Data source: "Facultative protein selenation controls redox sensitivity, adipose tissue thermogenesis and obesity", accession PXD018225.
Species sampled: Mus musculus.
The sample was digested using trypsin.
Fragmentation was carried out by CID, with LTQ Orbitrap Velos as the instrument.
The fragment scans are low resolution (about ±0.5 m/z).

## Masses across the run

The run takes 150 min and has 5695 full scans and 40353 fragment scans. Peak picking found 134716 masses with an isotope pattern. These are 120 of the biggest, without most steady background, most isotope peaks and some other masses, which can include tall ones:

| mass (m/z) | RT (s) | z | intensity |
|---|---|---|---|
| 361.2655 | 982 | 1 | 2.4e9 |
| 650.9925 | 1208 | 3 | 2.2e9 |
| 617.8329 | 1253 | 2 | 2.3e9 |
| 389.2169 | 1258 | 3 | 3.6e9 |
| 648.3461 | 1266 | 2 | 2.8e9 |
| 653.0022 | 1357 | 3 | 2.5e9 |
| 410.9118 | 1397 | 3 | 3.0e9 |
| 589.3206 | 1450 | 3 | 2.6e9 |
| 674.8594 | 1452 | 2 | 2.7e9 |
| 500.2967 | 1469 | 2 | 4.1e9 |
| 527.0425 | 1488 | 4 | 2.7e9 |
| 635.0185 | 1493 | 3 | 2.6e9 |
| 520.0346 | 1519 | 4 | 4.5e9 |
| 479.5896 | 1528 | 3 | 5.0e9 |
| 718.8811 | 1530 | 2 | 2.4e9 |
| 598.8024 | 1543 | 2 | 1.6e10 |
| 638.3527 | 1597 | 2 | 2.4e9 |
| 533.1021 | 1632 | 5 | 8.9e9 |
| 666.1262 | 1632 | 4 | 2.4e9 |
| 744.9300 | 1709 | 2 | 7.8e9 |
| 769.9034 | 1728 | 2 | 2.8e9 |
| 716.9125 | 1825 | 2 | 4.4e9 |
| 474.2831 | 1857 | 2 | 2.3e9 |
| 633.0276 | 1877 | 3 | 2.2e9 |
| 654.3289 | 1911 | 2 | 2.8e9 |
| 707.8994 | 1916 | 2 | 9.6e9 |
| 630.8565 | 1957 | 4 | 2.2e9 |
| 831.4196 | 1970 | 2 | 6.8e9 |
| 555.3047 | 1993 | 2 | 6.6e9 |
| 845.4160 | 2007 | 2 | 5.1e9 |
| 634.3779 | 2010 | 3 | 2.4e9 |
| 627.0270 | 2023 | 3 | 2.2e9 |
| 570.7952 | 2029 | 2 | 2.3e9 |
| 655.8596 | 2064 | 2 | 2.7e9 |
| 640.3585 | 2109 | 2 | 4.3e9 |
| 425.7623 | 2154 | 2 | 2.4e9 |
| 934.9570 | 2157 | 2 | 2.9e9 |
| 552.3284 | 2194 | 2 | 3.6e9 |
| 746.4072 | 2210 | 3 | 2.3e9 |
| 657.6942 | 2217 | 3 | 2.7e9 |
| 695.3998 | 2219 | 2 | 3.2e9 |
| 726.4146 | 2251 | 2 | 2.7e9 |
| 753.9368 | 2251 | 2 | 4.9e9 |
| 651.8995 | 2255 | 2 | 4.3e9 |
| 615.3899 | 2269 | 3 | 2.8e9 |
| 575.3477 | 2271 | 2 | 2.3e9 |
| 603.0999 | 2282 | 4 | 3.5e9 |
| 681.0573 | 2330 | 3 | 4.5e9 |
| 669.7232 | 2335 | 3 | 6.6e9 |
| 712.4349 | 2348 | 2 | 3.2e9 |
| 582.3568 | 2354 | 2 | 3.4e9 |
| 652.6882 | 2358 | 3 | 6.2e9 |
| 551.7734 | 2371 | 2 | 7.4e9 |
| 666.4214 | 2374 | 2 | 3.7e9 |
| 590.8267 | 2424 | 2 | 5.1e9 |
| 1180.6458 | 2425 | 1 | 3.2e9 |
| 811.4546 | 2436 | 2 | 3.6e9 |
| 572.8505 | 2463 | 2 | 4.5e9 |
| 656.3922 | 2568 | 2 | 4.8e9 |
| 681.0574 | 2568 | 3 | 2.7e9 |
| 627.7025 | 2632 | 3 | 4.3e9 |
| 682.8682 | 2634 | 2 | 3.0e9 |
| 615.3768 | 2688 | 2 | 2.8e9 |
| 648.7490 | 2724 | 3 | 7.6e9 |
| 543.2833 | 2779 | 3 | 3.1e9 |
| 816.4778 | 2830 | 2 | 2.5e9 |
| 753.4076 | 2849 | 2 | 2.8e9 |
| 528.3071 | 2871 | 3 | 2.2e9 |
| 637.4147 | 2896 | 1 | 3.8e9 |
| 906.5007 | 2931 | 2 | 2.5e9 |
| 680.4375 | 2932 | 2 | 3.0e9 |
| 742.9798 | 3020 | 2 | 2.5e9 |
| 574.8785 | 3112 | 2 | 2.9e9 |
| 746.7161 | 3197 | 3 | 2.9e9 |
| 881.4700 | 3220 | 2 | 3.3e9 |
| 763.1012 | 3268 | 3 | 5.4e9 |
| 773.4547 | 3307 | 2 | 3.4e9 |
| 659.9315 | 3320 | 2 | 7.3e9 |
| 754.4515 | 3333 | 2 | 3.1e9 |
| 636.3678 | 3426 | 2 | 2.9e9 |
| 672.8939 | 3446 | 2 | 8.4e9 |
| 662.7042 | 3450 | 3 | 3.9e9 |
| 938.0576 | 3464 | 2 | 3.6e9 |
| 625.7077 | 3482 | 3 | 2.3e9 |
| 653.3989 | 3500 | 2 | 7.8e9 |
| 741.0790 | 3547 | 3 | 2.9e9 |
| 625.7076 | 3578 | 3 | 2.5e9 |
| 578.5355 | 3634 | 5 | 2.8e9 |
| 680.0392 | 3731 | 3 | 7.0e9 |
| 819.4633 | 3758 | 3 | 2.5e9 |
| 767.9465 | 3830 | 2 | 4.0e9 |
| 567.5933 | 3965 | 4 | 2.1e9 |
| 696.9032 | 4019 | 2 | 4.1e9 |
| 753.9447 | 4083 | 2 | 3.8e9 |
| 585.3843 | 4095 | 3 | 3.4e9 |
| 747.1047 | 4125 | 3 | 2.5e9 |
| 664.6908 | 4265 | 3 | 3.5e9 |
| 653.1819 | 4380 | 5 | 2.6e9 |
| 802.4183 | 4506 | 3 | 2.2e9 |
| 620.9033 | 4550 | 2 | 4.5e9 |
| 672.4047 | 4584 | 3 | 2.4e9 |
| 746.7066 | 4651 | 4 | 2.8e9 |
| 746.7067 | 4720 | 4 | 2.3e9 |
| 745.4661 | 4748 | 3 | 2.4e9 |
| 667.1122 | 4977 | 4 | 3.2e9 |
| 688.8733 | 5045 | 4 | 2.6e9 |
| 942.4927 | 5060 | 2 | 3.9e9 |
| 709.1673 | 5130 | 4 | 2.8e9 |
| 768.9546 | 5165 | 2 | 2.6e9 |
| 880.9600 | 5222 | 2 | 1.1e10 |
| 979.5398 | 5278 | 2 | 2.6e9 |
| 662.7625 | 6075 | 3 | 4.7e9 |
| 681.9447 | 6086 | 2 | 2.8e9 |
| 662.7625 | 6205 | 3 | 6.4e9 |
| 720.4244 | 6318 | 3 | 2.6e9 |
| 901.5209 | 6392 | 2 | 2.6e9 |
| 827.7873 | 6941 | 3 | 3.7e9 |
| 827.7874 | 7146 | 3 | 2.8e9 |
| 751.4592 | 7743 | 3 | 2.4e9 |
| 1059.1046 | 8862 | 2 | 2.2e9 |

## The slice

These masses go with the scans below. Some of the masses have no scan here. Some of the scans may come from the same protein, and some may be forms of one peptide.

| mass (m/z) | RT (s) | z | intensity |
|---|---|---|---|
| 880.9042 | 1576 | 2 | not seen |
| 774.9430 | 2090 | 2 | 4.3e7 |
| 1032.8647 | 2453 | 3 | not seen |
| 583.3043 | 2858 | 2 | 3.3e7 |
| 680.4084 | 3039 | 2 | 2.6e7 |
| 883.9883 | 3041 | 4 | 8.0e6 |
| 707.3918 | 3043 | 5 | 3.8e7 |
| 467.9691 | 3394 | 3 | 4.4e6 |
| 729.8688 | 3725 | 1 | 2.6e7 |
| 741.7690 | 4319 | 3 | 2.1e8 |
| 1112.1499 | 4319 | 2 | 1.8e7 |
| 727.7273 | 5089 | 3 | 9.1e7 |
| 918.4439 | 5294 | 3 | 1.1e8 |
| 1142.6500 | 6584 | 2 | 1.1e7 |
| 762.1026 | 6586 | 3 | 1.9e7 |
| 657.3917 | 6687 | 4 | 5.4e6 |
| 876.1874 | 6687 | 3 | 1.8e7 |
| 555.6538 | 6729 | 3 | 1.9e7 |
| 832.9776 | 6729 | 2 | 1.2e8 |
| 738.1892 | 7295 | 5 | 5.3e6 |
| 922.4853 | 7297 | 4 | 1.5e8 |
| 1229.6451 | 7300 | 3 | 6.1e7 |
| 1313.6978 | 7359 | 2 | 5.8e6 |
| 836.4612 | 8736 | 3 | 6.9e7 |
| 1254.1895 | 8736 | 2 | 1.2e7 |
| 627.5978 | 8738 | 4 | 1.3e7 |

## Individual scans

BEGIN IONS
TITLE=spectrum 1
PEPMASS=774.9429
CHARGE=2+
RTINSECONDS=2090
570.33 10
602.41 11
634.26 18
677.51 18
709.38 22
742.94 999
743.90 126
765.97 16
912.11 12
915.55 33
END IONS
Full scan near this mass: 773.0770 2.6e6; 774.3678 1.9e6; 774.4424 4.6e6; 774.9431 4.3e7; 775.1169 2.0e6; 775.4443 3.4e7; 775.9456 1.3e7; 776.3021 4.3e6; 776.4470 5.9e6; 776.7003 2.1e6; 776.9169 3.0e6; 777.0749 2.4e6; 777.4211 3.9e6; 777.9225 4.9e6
Fragment ions:
602.41	y3+ +LK(+229.16)L
915.55	y6+ +PSE
709.38	b9++
Top hit: (+229.16)-GEAM(+15.99)PSELK(+229.16)L (0.90)
Source protein: Glyoxylate reductase/hydroxypyruvate reductase (Grhpr, Q91Z53)

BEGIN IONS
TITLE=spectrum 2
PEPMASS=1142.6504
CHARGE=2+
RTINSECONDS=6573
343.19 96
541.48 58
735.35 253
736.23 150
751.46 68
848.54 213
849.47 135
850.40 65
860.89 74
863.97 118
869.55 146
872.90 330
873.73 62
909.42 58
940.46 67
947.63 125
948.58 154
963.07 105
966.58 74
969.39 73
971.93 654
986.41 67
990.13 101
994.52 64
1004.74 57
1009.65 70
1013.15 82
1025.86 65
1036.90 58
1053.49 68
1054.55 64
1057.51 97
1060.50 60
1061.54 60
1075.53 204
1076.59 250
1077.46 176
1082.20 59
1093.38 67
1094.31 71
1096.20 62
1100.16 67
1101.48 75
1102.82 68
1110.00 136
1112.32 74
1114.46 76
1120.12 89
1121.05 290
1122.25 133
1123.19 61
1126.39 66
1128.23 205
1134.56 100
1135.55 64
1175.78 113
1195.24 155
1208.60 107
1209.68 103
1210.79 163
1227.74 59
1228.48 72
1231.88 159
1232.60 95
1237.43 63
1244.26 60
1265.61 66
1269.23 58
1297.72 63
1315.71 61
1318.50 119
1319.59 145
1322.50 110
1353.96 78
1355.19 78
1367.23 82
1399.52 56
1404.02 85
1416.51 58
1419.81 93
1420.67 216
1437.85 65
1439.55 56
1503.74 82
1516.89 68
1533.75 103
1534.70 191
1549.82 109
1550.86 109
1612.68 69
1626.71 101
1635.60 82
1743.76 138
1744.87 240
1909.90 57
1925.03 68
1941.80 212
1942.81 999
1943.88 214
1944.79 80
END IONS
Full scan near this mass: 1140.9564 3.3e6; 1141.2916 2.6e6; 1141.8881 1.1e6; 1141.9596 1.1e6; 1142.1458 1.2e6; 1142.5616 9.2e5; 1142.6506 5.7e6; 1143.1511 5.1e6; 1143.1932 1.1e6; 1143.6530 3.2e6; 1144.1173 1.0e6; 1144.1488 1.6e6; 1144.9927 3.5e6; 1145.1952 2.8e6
Fragment ions:
735.35	y3+ +C(+125.05)MK(+229.16)
947.63	y5+ +VI
1075.53	y6+ +Q
1231.88	y8+ +GV
1318.50	y9+ +S
1533.75	y11+ +NT
1743.76	y13+ +PL
872.90	y13++
1941.80	y15+ +PT
971.93	y15++
343.19	b1+ +(+229.16)-I
541.48	b3+ +PT
751.46	b5+ +PL
966.58	b7+ +NT
1053.49	b8+ +S
1549.82	b13+
1057.51	y6-H2O+
1925.03	y15-NH3+
948.58	b7-H2O+
1319.59	b11-H2O+
848.54	y4+ or b6-NH3+
1419.81	y10+ or b12-NH3+
736.23	y3+ iso1
1550.86	b13+ iso1
Top hit: (+229.16)-IPTPLNTSGVQVIC(+125.05)MK(+229.16) (0.99)
Source protein: AP-2 complex subunit mu (Ap2m1, P84091)

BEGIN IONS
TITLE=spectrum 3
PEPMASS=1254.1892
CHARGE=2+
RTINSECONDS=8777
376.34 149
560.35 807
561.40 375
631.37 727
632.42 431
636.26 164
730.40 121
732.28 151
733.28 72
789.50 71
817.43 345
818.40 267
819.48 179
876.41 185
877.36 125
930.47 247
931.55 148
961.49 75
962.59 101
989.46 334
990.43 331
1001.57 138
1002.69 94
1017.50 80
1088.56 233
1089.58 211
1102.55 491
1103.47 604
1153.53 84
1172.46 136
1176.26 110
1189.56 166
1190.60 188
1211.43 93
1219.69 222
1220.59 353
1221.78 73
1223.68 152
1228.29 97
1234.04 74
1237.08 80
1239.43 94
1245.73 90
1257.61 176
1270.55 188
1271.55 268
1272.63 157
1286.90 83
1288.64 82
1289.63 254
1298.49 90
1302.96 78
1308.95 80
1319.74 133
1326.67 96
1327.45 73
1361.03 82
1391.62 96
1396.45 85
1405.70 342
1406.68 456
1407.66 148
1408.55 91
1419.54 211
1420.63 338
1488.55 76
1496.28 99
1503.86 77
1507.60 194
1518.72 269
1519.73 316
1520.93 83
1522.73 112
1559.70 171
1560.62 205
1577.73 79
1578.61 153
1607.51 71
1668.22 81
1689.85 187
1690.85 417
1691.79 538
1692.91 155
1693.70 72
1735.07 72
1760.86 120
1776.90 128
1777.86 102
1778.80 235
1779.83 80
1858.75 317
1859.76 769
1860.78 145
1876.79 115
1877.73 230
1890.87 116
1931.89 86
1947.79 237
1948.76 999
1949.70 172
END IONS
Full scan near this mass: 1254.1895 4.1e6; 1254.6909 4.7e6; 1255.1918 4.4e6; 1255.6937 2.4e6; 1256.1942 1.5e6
Fragment ions:
376.34	y1+ +K(+229.16)
560.35	y3+ +PS
631.37	y4+ +A
730.40	y5+ +V
817.43	y6+ +S
930.47	y7+ +L
1001.57	y8+ +A
1088.56	y9+ +S
1219.69	y10+ +M
1405.70	y12+ +SV
1518.72	y13+ +I
732.28	b4+
876.41	b6+ +SG
989.46	b7+ +I
1102.55	b8+ +I
1189.56	b9+ +S
1288.64	b10+ +V
1419.54	b11+ +M
1577.73	b13+ +SA
1690.85	b14+ +L
1876.79	b16+ +SV
1172.46	b9-NH3+
1270.55	b10-H2O+
1271.55	b10-NH3+
1488.55	b12-H2O+
1559.70	b13-H2O+
1560.62	b13-NH3+
1760.86	b15-NH3+
961.49	a7+
561.40	y3+ iso1
733.28	b4+ iso1
877.36	b6+ iso1
931.55	y7+ iso1
1002.69	y8+ iso1
1272.63	b10-NH3+ iso1
1519.73	y13+ iso1
1691.79	b14+ iso1
Top hit: (+229.16)-DSWNSGIISVMSALSVAPSK(+229.16) (0.99)
Source protein: MICOS complex subunit MIC13 (Micos13, Q8R404)

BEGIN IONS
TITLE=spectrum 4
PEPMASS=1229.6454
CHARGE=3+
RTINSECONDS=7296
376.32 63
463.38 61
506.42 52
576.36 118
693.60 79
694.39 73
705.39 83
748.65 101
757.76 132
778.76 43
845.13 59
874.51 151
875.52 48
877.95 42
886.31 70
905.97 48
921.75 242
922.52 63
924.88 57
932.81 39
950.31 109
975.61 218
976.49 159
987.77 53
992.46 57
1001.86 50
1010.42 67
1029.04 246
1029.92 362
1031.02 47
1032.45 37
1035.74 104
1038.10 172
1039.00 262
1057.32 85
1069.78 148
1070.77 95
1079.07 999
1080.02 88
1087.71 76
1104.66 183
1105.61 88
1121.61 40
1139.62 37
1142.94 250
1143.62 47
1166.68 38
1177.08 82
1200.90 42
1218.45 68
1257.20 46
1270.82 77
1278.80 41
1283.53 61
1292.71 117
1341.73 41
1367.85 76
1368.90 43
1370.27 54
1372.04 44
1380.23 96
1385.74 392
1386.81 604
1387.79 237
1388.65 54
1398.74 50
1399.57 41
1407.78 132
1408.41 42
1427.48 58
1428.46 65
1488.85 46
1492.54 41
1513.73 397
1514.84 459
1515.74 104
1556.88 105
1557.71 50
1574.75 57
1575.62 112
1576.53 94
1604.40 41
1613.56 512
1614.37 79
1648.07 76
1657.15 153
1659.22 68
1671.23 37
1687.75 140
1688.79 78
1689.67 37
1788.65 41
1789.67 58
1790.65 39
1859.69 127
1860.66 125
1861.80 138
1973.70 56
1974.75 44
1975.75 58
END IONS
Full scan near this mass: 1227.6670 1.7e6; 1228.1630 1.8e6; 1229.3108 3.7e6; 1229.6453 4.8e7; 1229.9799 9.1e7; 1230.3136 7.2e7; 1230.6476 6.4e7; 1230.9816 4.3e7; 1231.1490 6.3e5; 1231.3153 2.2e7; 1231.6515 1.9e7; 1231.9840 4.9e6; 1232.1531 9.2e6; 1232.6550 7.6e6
Fragment ions:
376.32	y1+ +K(+229.16)
463.38	y2+ +S
576.36	y3+ +L
874.51	y6+ +GLQ
975.61	y7+ +T
1104.66	y8+ +E
1385.74	y11+ +PLA
1513.73	y12+ +Q
757.76	y12++
950.31	y16++
1057.32	y18++ +LT
506.42	b2+ +(+229.16)-YL
1427.48	b11+
1574.75	b12+ +F
1687.75	b13+ +L
1788.65	b14+ +T
1859.69	b15+ +A
1973.70	b16+ +N
1038.10	b17++ +T
1367.85	y11-H2O+
992.46	b7-NH3+
1029.04	b17-H2O++
875.52	y6+ iso1
976.49	y7+ iso1
1105.61	y8+ iso1
1368.90	y11-H2O+ iso1
1514.84	y12+ iso1
1688.79	b13+ iso1
1860.66	b15+ iso1
1974.75	b16+ iso1
Top hit: (+229.16)-YLMGNNSSEDSFLTANTVQPLAETGLQLSK(+229.16) (0.99)
Source protein: Acyl-CoA dehydrogenase family member 11 (Acad11, Q80XL6)

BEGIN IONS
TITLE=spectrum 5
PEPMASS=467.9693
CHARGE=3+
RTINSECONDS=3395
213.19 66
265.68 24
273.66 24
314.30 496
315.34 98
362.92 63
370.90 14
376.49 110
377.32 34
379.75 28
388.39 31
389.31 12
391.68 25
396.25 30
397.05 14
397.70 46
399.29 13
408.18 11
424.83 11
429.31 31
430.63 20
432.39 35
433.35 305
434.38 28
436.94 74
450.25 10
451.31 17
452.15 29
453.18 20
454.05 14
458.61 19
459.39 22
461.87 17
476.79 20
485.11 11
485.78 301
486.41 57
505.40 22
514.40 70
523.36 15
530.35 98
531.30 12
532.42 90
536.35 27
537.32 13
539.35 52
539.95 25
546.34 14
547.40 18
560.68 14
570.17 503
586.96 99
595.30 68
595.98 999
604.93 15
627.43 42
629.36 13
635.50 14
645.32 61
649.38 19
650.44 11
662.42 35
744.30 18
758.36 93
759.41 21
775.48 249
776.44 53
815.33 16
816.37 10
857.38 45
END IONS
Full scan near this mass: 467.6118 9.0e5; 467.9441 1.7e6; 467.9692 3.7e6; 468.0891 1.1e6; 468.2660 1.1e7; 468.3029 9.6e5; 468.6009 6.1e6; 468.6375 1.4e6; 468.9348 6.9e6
Fragment ions:
376.49	y1+ +K(+229.16)
433.35	y2+ +G
530.35	y3+ +P
265.68	y3++
627.43	y4+ +P
314.30	y4++
662.42	b4+
775.48	b5+ +L
388.39	b5++
436.94	b6++ +P
485.78	b7++ +P
377.32	y1+ iso1
434.38	y2+ iso1
531.30	y3+ iso1
776.44	b5+ iso1
Top hit: (+229.16)-ATLFLPPGK(+229.16) (0.70)
Source protein: Acyl-coenzyme A thioesterase 6 (Acot6, Q32Q92), if the peptide is right

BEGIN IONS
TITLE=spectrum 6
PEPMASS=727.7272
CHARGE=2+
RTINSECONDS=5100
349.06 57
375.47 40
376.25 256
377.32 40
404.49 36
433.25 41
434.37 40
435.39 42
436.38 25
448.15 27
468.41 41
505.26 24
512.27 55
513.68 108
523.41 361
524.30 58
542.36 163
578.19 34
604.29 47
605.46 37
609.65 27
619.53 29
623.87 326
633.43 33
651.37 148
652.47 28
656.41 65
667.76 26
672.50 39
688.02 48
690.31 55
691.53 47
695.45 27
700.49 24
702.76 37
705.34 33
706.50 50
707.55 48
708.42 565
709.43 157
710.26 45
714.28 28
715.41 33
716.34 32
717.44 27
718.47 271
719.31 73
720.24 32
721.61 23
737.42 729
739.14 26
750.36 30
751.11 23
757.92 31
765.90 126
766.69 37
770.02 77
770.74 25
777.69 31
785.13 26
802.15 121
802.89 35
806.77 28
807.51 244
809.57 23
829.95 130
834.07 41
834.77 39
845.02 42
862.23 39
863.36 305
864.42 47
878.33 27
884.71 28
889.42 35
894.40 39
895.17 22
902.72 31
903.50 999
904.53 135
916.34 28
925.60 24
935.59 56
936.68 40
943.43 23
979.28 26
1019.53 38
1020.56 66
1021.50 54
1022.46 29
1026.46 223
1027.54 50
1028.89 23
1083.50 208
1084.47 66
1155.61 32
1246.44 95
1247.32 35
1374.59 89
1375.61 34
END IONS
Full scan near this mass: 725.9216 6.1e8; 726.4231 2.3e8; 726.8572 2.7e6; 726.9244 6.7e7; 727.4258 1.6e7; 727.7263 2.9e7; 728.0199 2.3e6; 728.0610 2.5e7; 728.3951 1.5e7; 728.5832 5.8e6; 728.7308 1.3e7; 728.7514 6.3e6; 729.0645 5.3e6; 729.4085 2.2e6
Fragment ions: none
Top hit: no reliable match

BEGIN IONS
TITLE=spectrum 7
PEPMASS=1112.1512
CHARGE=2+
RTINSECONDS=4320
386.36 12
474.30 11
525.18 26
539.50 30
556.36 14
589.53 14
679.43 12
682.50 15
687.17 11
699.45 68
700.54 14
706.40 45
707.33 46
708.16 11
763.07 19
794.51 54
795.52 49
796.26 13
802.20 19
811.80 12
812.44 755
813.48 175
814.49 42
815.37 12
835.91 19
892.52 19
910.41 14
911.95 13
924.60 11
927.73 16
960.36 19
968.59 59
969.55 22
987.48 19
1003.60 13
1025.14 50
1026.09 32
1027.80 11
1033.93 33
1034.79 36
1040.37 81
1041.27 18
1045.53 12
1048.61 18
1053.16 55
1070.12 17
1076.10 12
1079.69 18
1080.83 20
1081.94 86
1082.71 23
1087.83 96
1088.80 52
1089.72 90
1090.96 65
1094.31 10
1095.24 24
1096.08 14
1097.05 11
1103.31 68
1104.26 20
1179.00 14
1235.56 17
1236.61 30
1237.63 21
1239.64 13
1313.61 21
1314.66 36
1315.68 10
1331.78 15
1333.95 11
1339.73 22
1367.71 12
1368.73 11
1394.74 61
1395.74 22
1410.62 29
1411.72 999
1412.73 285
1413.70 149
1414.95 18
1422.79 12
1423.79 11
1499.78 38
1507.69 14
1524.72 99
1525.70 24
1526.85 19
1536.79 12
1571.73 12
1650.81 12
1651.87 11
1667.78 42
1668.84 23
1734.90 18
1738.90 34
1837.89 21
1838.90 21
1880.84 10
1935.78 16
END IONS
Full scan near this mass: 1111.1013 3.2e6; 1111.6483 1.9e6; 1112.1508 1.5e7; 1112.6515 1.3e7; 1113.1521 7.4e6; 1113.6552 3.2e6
Fragment ions:
699.45	y6+
812.44	y7+ +I
1499.78	y14+
1667.78	y16+ +PA
1738.90	y17+ +A
1837.89	y18+ +V
1411.72	b12+
1524.72	b13+ +I
968.59	b17++
1025.14	b18++ +I
794.51	y7-H2O+
1313.61	y12-H2O+
1314.66	y12-NH3+
706.40	b5-H2O+
707.33	b5-NH3+
1394.74	b12-NH3+
1103.31	precursor-H2O++
700.54	y6+ iso1
708.16	b5-NH3+ iso1
813.48	y7+ iso1
1315.68	y12-NH3+ iso1
1395.74	b12-NH3+ iso1
1412.73	b12+ iso1
1525.70	b13+ iso1
1668.84	y16+ iso1
1838.90	y18+ iso1
Top hit: (+229.16)-RVAPAPAGVFTDIPISNIR (0.99)
Source protein: Dihydrolipoyllysine-residue acetyltransferase component of pyruvate dehydrogenase complex, mitochondrial (Dlat, Q8BMF4)

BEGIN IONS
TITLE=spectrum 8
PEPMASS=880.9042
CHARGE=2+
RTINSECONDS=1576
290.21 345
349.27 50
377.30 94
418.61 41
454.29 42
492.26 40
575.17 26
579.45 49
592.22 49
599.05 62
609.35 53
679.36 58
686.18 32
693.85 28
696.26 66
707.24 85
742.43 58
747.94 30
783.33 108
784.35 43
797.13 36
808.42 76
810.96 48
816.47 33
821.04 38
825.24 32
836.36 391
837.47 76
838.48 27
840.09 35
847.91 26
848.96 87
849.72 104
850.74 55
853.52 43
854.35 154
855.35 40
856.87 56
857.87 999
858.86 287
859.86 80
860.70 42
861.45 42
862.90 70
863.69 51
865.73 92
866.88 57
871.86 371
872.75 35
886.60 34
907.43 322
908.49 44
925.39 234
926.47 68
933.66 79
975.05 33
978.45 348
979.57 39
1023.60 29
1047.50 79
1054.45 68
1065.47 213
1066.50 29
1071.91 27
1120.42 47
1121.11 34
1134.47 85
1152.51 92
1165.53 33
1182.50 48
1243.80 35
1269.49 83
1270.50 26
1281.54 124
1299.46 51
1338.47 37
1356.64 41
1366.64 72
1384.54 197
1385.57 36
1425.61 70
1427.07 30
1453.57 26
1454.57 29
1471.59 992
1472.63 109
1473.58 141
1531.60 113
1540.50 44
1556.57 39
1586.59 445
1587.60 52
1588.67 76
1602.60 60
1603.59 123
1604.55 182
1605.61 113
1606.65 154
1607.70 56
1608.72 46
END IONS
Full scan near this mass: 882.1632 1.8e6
Fragment ions:
290.21	y2+ +DR
609.35	y5+ +FGD
696.26	y6+ +S
783.33	y7+ +S
854.35	y8+ +A
925.39	y9+ +A
1054.45	y10+ +E
1182.50	y11+ +Q
1269.49	y12+ +S
1384.54	y13+ +S(+27.99)
377.30	b1+ +(+229.16)-F
492.26	b2+ +S(+27.99)
707.24	b4+ +SQ
836.36	b5+ +E
907.43	b6+ +A
978.45	b7+ +A
1065.47	b8+ +S
1152.51	b9+ +S
1356.64	b11+ +FG
1471.59	b12+ +D
1586.59	b13+ +D
1165.53	y11-NH3+
1047.50	b8-H2O+
1134.47	b9-H2O+
1281.54	b10-H2O+
1453.57	b12-H2O+
1454.57	b12-NH3+
349.27	a1+
679.36	a4+
808.42	a5+
871.86	precursor-H2O++
784.35	y7+ iso1
837.47	b5+ iso1
855.35	y8+ iso1
908.49	b6+ iso1
926.47	y9+ iso1
979.57	b7+ iso1
1066.50	b8+ iso1
1270.50	y12+ iso1
1385.57	y13+ iso1
1472.63	b12+ iso1
1587.60	b13+ iso1
Top hit: (+229.16)-FS(+27.99)SQEAASSFGDDR (0.90)
Source protein: Propionyl-CoA carboxylase alpha chain, mitochondrial (Pcca, Q91ZA3)

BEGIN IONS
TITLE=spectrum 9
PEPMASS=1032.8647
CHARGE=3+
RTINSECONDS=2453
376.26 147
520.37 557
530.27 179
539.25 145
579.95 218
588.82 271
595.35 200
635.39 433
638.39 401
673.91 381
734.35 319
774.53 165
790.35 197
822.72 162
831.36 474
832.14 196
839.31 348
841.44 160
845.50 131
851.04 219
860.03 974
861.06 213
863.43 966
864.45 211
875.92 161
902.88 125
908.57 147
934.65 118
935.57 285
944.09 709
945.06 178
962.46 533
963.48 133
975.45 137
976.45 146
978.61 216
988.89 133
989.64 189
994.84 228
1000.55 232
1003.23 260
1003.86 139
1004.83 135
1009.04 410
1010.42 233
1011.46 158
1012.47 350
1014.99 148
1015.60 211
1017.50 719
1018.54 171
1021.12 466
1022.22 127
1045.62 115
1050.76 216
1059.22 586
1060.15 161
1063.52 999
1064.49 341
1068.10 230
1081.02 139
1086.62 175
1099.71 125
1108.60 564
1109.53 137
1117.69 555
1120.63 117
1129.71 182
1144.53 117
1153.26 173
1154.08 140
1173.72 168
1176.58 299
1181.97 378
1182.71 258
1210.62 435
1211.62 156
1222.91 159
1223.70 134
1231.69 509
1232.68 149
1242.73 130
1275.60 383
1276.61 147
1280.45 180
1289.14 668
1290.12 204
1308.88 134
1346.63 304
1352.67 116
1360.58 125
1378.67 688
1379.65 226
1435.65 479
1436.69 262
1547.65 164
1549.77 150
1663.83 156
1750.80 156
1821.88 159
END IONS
Fragment ions:
376.26	y1+ +K(+229.16)
520.37	y3+ +GS
635.39	y4+ +D
734.35	y5+ +V
863.43	y6+ +E
962.46	y7+ +V
1063.52	y8+ +T
1210.62	y9+ +F
1378.67	y11+ +PA
1435.65	y12+ +G
1549.77	y13+ +N
1663.83	y14+ +N
1750.80	y15+ +S
875.92	y15++
1821.88	y16+ +A
1010.42	y18++ +VV
1129.71	y20++ +HT
595.35	b3+ +(+229.16)-LHD
839.31	b5+ +ED
976.45	b6+ +H
539.25	b7++ +T
1176.58	b8+ +V
588.82	b8++
1275.60	b9+ +V
638.39	b9++
1346.63	b10+ +A
673.91	b10++
1547.65	b12+ +SN
774.53	b12++
831.36	b13++ +N
860.03	b14++ +G
908.57	b15++ +P
944.09	b16++ +A
1017.50	b17++ +F
1068.10	b18++ +T
1117.69	b19++ +V
1181.97	b20++ +E
1231.69	b21++ +V
1289.14	b22++ +D
1120.63	y20-H2O++
1242.73	y22-H2O++
851.04	b14-H2O++
1108.60	b19-H2O++
864.45	y6+ iso1
963.48	y7+ iso1
1064.49	y8+ iso1
1211.62	y9+ iso1
1276.61	b9+ iso1
1379.65	y11+ iso1
1436.69	y12+ iso1
Top hit: (+229.16)-LHDEDHTVVASNNGPAFTVEVDGSK(+229.16) (0.99)
Source protein: Propionyl-CoA carboxylase alpha chain, mitochondrial (Pcca, Q91ZA3)

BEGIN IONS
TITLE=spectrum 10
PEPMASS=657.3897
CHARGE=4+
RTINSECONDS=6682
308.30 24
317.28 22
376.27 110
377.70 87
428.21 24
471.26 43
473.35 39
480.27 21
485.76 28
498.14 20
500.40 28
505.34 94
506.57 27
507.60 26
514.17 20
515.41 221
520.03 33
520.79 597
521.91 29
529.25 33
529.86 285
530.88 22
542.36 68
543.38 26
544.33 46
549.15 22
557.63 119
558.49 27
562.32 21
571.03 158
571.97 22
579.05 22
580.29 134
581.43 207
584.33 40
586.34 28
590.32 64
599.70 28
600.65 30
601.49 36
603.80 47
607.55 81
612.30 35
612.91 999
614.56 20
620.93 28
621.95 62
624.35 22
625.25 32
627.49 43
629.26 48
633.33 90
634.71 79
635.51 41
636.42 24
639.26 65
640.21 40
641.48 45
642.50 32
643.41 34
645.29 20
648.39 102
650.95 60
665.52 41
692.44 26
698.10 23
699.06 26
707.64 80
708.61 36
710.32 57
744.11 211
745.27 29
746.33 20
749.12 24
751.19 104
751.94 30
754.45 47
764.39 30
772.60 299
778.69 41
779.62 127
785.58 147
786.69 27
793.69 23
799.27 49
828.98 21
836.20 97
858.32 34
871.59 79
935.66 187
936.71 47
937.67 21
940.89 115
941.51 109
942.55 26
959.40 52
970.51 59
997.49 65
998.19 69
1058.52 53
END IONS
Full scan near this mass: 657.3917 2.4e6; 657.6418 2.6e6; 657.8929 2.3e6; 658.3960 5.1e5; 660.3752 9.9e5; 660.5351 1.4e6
Fragment ions:
376.27	y1+ +K(+229.16)
505.34	y2+ +E
633.33	y3+ +Q
607.55	y8++
744.11	y10++ +WS
772.60	y11++ +G
515.41	y11+++
584.33	b3+ +(+229.16)-LLQ
754.45	b5+ +AV
970.51	b7+ +TD
571.03	b9++ +LG
707.64	b11++ +WS
785.58	b12++ +R
940.89	b15++ +PTL
Top hit: (+229.16)-LLQAVTDLGWSRPTLIQEK(+229.16) (0.99)
Source protein: Probable ATP-dependent RNA helicase DDX56 (Ddx56, Q9D0R4)

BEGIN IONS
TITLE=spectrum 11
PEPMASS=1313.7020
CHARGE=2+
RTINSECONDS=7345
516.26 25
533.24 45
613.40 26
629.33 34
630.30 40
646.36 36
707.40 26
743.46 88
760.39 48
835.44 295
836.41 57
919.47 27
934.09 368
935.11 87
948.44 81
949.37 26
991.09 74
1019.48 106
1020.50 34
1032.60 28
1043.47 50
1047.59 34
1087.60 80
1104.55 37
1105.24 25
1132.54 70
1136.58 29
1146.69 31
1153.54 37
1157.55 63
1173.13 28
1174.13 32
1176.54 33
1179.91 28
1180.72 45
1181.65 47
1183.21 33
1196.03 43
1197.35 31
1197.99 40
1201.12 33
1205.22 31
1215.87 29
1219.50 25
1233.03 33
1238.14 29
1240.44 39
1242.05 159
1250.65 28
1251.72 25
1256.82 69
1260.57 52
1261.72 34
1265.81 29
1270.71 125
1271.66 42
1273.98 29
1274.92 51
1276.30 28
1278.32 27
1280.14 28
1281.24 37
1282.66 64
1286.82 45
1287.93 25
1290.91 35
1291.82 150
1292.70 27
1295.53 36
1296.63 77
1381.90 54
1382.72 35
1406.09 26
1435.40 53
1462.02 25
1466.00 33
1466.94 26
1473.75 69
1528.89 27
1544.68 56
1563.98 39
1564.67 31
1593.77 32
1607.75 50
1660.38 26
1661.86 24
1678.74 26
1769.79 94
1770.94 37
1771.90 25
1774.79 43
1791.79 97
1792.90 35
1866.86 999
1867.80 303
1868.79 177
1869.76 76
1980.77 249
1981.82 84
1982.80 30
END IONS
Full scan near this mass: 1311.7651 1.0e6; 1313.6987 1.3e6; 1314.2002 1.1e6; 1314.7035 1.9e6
Fragment ions:
707.40	y4+
835.44	y6+ +GA
948.44	y7+ +I
1019.48	y8+ +A
1132.54	y9+ +L
1473.75	y11+ +C(+125.05)I
1544.68	y12+ +A
1769.79	y14+ +PQ
1866.86	y15+ +P
934.09	y15++
1980.77	y16+ +N
533.24	b5+
646.36	b6+ +I
1153.54	b11+
1607.75	b14+ +C(+125.05)IL
1678.74	b15+ +A
1791.79	b16+ +I
516.26	b5-NH3+
629.33	b6-NH3+
743.46	b7-NH3+
1136.58	b11-NH3+
1661.86	b15-NH3+
1774.79	b16-NH3+
836.41	y6+ iso1
949.37	y7+ iso1
1020.50	y8+ iso1
1770.94	y14+ iso1
1792.90	b16+ iso1
1867.80	y15+ iso1
1981.82	y16+ iso1
Top hit: NFSAIINPPQAC(+125.05)ILAIGASEDK(+229.16) (0.99)
Source protein: Dihydrolipoyllysine-residue acetyltransferase component of pyruvate dehydrogenase complex, mitochondrial (Dlat, Q8BMF4)

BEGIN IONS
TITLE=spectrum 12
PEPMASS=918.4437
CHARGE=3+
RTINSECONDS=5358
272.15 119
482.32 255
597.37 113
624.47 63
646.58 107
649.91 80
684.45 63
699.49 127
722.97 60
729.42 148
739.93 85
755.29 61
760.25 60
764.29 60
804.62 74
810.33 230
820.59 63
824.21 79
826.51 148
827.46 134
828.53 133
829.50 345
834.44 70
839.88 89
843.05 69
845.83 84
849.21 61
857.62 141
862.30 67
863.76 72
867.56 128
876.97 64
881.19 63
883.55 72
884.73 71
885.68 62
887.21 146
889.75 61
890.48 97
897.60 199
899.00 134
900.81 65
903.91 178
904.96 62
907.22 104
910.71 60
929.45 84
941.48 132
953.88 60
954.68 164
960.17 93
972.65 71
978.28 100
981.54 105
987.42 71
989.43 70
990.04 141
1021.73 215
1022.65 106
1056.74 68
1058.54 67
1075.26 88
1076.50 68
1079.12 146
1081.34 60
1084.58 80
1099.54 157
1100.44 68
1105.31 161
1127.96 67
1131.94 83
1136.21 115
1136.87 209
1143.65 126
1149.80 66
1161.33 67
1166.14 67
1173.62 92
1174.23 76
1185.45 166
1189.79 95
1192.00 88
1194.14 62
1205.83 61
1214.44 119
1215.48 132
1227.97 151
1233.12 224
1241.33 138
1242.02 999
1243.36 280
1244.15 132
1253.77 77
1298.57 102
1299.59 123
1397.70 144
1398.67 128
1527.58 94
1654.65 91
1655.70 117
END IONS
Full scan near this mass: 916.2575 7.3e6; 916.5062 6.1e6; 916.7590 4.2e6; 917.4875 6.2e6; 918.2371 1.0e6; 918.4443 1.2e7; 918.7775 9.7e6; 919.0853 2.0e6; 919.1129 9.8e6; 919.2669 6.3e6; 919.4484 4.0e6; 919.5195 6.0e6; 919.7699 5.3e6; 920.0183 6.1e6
Fragment ions:
272.15	y2+ +PR
482.32	y4+ +PI
597.37	y5+ +D
1099.54	y9+
907.22	y14++
1192.00	y20++
684.45	b5+
826.51	b7+ +AA
941.48	b8+ +D
1298.57	b10+ +C(+125.05)E
1397.70	b11+ +V
699.49	b11++
1654.65	b13+ +EQ
978.28	b15++ +WN
1021.73	b16++ +S
1079.12	b17++ +D
1242.02	b20++ +DPI
1100.44	y9+ iso1
1398.67	b11+ iso1
Top hit: (+229.16)-AALAQAADC(+125.05)EVEQWNSDDPIPR (0.90)
Source protein: Glyoxylate reductase/hydroxypyruvate reductase (Grhpr, Q91Z53)

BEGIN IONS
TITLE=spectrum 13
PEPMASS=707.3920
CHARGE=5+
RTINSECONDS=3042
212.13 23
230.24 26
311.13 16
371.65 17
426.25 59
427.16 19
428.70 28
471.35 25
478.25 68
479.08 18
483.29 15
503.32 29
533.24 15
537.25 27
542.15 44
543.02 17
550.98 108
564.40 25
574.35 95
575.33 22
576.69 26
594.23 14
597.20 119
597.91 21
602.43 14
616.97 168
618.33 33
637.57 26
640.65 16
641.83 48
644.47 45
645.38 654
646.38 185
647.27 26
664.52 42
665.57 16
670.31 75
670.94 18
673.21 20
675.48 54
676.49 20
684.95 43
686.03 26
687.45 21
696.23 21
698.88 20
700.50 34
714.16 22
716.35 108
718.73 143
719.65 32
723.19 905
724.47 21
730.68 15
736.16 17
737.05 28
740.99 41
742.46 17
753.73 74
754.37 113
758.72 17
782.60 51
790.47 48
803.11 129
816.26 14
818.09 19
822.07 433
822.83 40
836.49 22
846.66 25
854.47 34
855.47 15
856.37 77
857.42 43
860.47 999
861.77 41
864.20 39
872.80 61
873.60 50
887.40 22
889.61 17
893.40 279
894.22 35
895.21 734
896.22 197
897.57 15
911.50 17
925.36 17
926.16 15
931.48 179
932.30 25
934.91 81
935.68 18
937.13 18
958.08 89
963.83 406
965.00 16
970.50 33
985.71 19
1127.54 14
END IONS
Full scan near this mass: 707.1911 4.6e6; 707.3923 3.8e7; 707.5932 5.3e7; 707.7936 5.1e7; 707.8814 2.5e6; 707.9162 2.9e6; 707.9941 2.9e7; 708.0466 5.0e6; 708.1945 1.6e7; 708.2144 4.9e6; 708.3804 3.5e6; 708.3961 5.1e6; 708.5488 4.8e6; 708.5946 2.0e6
Fragment ions:
687.45	y5+
970.50	y8+ +PGE
846.66	y13++
895.21	y14++ +P
597.20	y14+++
716.35	y15+++ +K(+229.16)
803.11	y17+++ +FL
822.07	y18+++ +G
860.47	y19+++ +D
893.40	y20+++ +V
931.48	y21+++ +N
963.83	y22+++ +P
503.32	b3+ +(+229.16)-ASD
574.35	b4+ +A
645.38	b5+ +A
724.47	b6-H2O+
575.33	b4+ iso1
646.38	b5+ iso1
Top hit: (+229.16)-ASDAAPNVDGFLK(+229.16)PGAHVK(+229.16)PGETFTYR (0.99)
Source protein: Ferroxidase HEPHL1 (Hephl1, Q3V1H3)

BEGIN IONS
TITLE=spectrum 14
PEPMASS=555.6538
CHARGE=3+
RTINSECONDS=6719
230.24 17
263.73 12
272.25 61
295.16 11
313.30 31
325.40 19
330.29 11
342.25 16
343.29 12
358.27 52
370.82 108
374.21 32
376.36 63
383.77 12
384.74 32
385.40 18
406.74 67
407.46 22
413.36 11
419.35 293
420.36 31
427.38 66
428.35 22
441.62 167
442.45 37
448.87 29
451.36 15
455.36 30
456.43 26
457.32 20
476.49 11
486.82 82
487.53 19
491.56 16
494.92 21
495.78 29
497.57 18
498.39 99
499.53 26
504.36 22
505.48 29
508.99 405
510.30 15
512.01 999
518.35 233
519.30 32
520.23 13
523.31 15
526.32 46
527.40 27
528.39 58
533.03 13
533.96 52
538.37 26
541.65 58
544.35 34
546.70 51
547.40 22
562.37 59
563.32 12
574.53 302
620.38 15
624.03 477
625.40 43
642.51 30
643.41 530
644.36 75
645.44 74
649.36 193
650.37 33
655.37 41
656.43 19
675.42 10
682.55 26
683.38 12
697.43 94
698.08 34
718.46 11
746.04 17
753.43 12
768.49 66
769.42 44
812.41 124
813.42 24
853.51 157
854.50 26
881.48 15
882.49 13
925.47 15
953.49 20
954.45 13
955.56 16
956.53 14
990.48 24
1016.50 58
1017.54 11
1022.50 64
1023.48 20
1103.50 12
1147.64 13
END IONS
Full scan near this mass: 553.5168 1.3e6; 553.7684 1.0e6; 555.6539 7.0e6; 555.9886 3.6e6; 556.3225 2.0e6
Fragment ions:
272.25	y2+ +PR
419.35	y3+ +F
518.35	y4+ +V
649.36	y5+ +M
812.41	y6+ +Y
406.74	y6++
1022.50	y8+ +PL
512.01	y8++
544.35	b3+ +(+229.16)-NLS
643.41	b4+ +V
370.82	b5++ +P
853.51	b6+ +L
427.38	b6++
508.99	b7++ +Y
574.53	b8++ +M
624.03	b9++ +V
697.43	b10++ +F
526.32	b3-H2O+
625.40	b4-H2O+
420.36	y3+ iso1
519.30	y4+ iso1
644.36	b4+ iso1
650.37	y5+ iso1
813.42	y6+ iso1
854.50	b6+ iso1
1023.48	y8+ iso1
Top hit: (+229.16)-NLSVPLYMVFPR (0.99)
Source protein: Vacuolar protein sorting-associated protein 26C (Vps26c, O35075)

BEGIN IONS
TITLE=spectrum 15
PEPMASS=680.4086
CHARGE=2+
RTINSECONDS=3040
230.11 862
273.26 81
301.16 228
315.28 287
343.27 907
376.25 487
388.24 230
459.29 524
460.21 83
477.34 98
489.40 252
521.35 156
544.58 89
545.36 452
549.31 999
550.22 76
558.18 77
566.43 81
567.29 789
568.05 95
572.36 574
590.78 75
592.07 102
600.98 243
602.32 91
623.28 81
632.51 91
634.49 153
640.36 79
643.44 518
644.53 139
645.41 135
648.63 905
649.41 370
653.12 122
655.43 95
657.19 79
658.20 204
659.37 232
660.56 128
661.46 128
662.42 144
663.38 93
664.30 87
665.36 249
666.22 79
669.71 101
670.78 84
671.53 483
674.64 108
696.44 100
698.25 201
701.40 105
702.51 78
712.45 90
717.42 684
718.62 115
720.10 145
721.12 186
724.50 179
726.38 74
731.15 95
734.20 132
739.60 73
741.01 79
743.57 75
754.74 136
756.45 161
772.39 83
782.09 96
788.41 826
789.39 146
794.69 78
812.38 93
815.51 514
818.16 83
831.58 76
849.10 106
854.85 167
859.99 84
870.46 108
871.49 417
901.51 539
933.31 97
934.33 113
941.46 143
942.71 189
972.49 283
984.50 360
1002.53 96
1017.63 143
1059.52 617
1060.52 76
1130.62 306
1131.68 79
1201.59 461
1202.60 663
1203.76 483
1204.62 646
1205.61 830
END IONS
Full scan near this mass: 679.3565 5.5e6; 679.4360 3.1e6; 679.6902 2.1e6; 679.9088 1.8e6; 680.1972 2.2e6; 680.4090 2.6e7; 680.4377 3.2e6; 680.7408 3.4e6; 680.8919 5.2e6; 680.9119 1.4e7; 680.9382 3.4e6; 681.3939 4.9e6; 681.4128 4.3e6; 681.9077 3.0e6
Fragment ions:
376.25	y1+ +K(+229.16)
489.40	y2+ +L
717.42	y3+ +C(+125.05)
788.41	y4+ +A
901.51	y5+ +L
972.49	y6+ +A
1059.52	y7+ +S
301.16	b1+ +(+229.16)-A
388.24	b2+ +S
459.29	b3+ +A
572.36	b4+ +L
643.44	b5+ +A
871.49	b6+ +C(+125.05)
984.50	b7+ +L
273.26	a1+
671.53	precursor-H2O++
460.21	b3+ iso1
644.53	b5+ iso1
789.39	y4+ iso1
1060.52	y7+ iso1
Top hit: (+229.16)-ASALAC(+125.05)LK(+229.16) (0.99)
Source protein: Dihydrolipoyllysine-residue acetyltransferase component of pyruvate dehydrogenase complex, mitochondrial (Dlat, Q8BMF4)

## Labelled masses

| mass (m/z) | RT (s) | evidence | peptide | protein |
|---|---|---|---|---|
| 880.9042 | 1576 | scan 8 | (+229.16)-FS(+27.99)SQEAASSFGDDR | Pcca |
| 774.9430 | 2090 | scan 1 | (+229.16)-GEAM(+15.99)PSELK(+229.16)L | Grhpr |
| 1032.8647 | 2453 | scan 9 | (+229.16)-LHDEDHTVVASNNGPAFTVEVDGSK(+229.16) | Pcca |
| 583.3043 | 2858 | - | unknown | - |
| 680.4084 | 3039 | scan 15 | (+229.16)-ASALAC(+125.05)LK(+229.16) | Dlat |
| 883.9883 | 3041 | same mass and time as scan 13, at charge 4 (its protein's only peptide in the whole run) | (+229.16)-ASDAAPNVDGFLK(+229.16)PGAHVK(+229.16)PGETFTYR | Hephl1 (rests on one peptide) |
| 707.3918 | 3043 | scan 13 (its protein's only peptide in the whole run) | (+229.16)-ASDAAPNVDGFLK(+229.16)PGAHVK(+229.16)PGETFTYR | Hephl1 (rests on one peptide) |
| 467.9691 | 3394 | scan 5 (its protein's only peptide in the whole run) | (+229.16)-ATLFLPPGK(+229.16) (uncertain) | Acot6, if the peptide is right (rests on one peptide) |
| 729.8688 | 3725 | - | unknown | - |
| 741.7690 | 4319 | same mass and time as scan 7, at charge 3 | (+229.16)-RVAPAPAGVFTDIPISNIR | Dlat |
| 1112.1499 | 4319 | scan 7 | (+229.16)-RVAPAPAGVFTDIPISNIR | Dlat |
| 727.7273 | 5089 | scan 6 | unknown | - |
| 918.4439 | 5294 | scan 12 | (+229.16)-AALAQAADC(+125.05)EVEQWNSDDPIPR | Grhpr |
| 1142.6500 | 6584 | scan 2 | (+229.16)-IPTPLNTSGVQVIC(+125.05)MK(+229.16) | Ap2m1 |
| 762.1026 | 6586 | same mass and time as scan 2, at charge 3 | (+229.16)-IPTPLNTSGVQVIC(+125.05)MK(+229.16) | Ap2m1 |
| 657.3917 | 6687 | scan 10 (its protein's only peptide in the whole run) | (+229.16)-LLQAVTDLGWSRPTLIQEK(+229.16) | Ddx56 (rests on one peptide) |
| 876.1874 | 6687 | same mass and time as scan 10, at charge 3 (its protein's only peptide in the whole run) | (+229.16)-LLQAVTDLGWSRPTLIQEK(+229.16) | Ddx56 (rests on one peptide) |
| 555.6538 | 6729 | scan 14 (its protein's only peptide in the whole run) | (+229.16)-NLSVPLYMVFPR | Vps26c (rests on one peptide) |
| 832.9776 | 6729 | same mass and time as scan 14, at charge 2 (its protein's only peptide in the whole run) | (+229.16)-NLSVPLYMVFPR | Vps26c (rests on one peptide) |
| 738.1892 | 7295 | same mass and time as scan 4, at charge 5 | (+229.16)-YLMGNNSSEDSFLTANTVQPLAETGLQLSK(+229.16) | Acad11 |
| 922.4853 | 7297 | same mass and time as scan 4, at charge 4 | (+229.16)-YLMGNNSSEDSFLTANTVQPLAETGLQLSK(+229.16) | Acad11 |
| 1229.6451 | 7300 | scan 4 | (+229.16)-YLMGNNSSEDSFLTANTVQPLAETGLQLSK(+229.16) | Acad11 |
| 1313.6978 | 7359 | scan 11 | NFSAIINPPQAC(+125.05)ILAIGASEDK(+229.16) | Dlat |
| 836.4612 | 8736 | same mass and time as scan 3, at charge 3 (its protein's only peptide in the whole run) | (+229.16)-DSWNSGIISVMSALSVAPSK(+229.16) | Micos13 (rests on one peptide) |
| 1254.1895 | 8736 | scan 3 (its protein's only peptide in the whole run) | (+229.16)-DSWNSGIISVMSALSVAPSK(+229.16) | Micos13 (rests on one peptide) |
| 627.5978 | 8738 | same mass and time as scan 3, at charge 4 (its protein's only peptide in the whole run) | (+229.16)-DSWNSGIISVMSALSVAPSK(+229.16) | Micos13 (rests on one peptide) |

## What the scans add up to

- Scans 1 and 12: 2 peptides of Glyoxylate reductase/hydroxypyruvate reductase (Grhpr, Q91Z53). These scans cover residues 21-42 and 319-328 of its 328 residues.
- Scans 7, 11 and 15: 3 peptides of Dihydrolipoyllysine-residue acetyltransferase component of pyruvate dehydrogenase complex, mitochondrial (Dlat, Q8BMF4). These scans cover residues 406-424, 478-485 and 570-591 of its 642 residues.
- Scans 8 and 9: 2 peptides of Propionyl-CoA carboxylase alpha chain, mitochondrial (Pcca, Q91ZA3). These scans cover residues 240-253 and 561-585 of its 724 residues.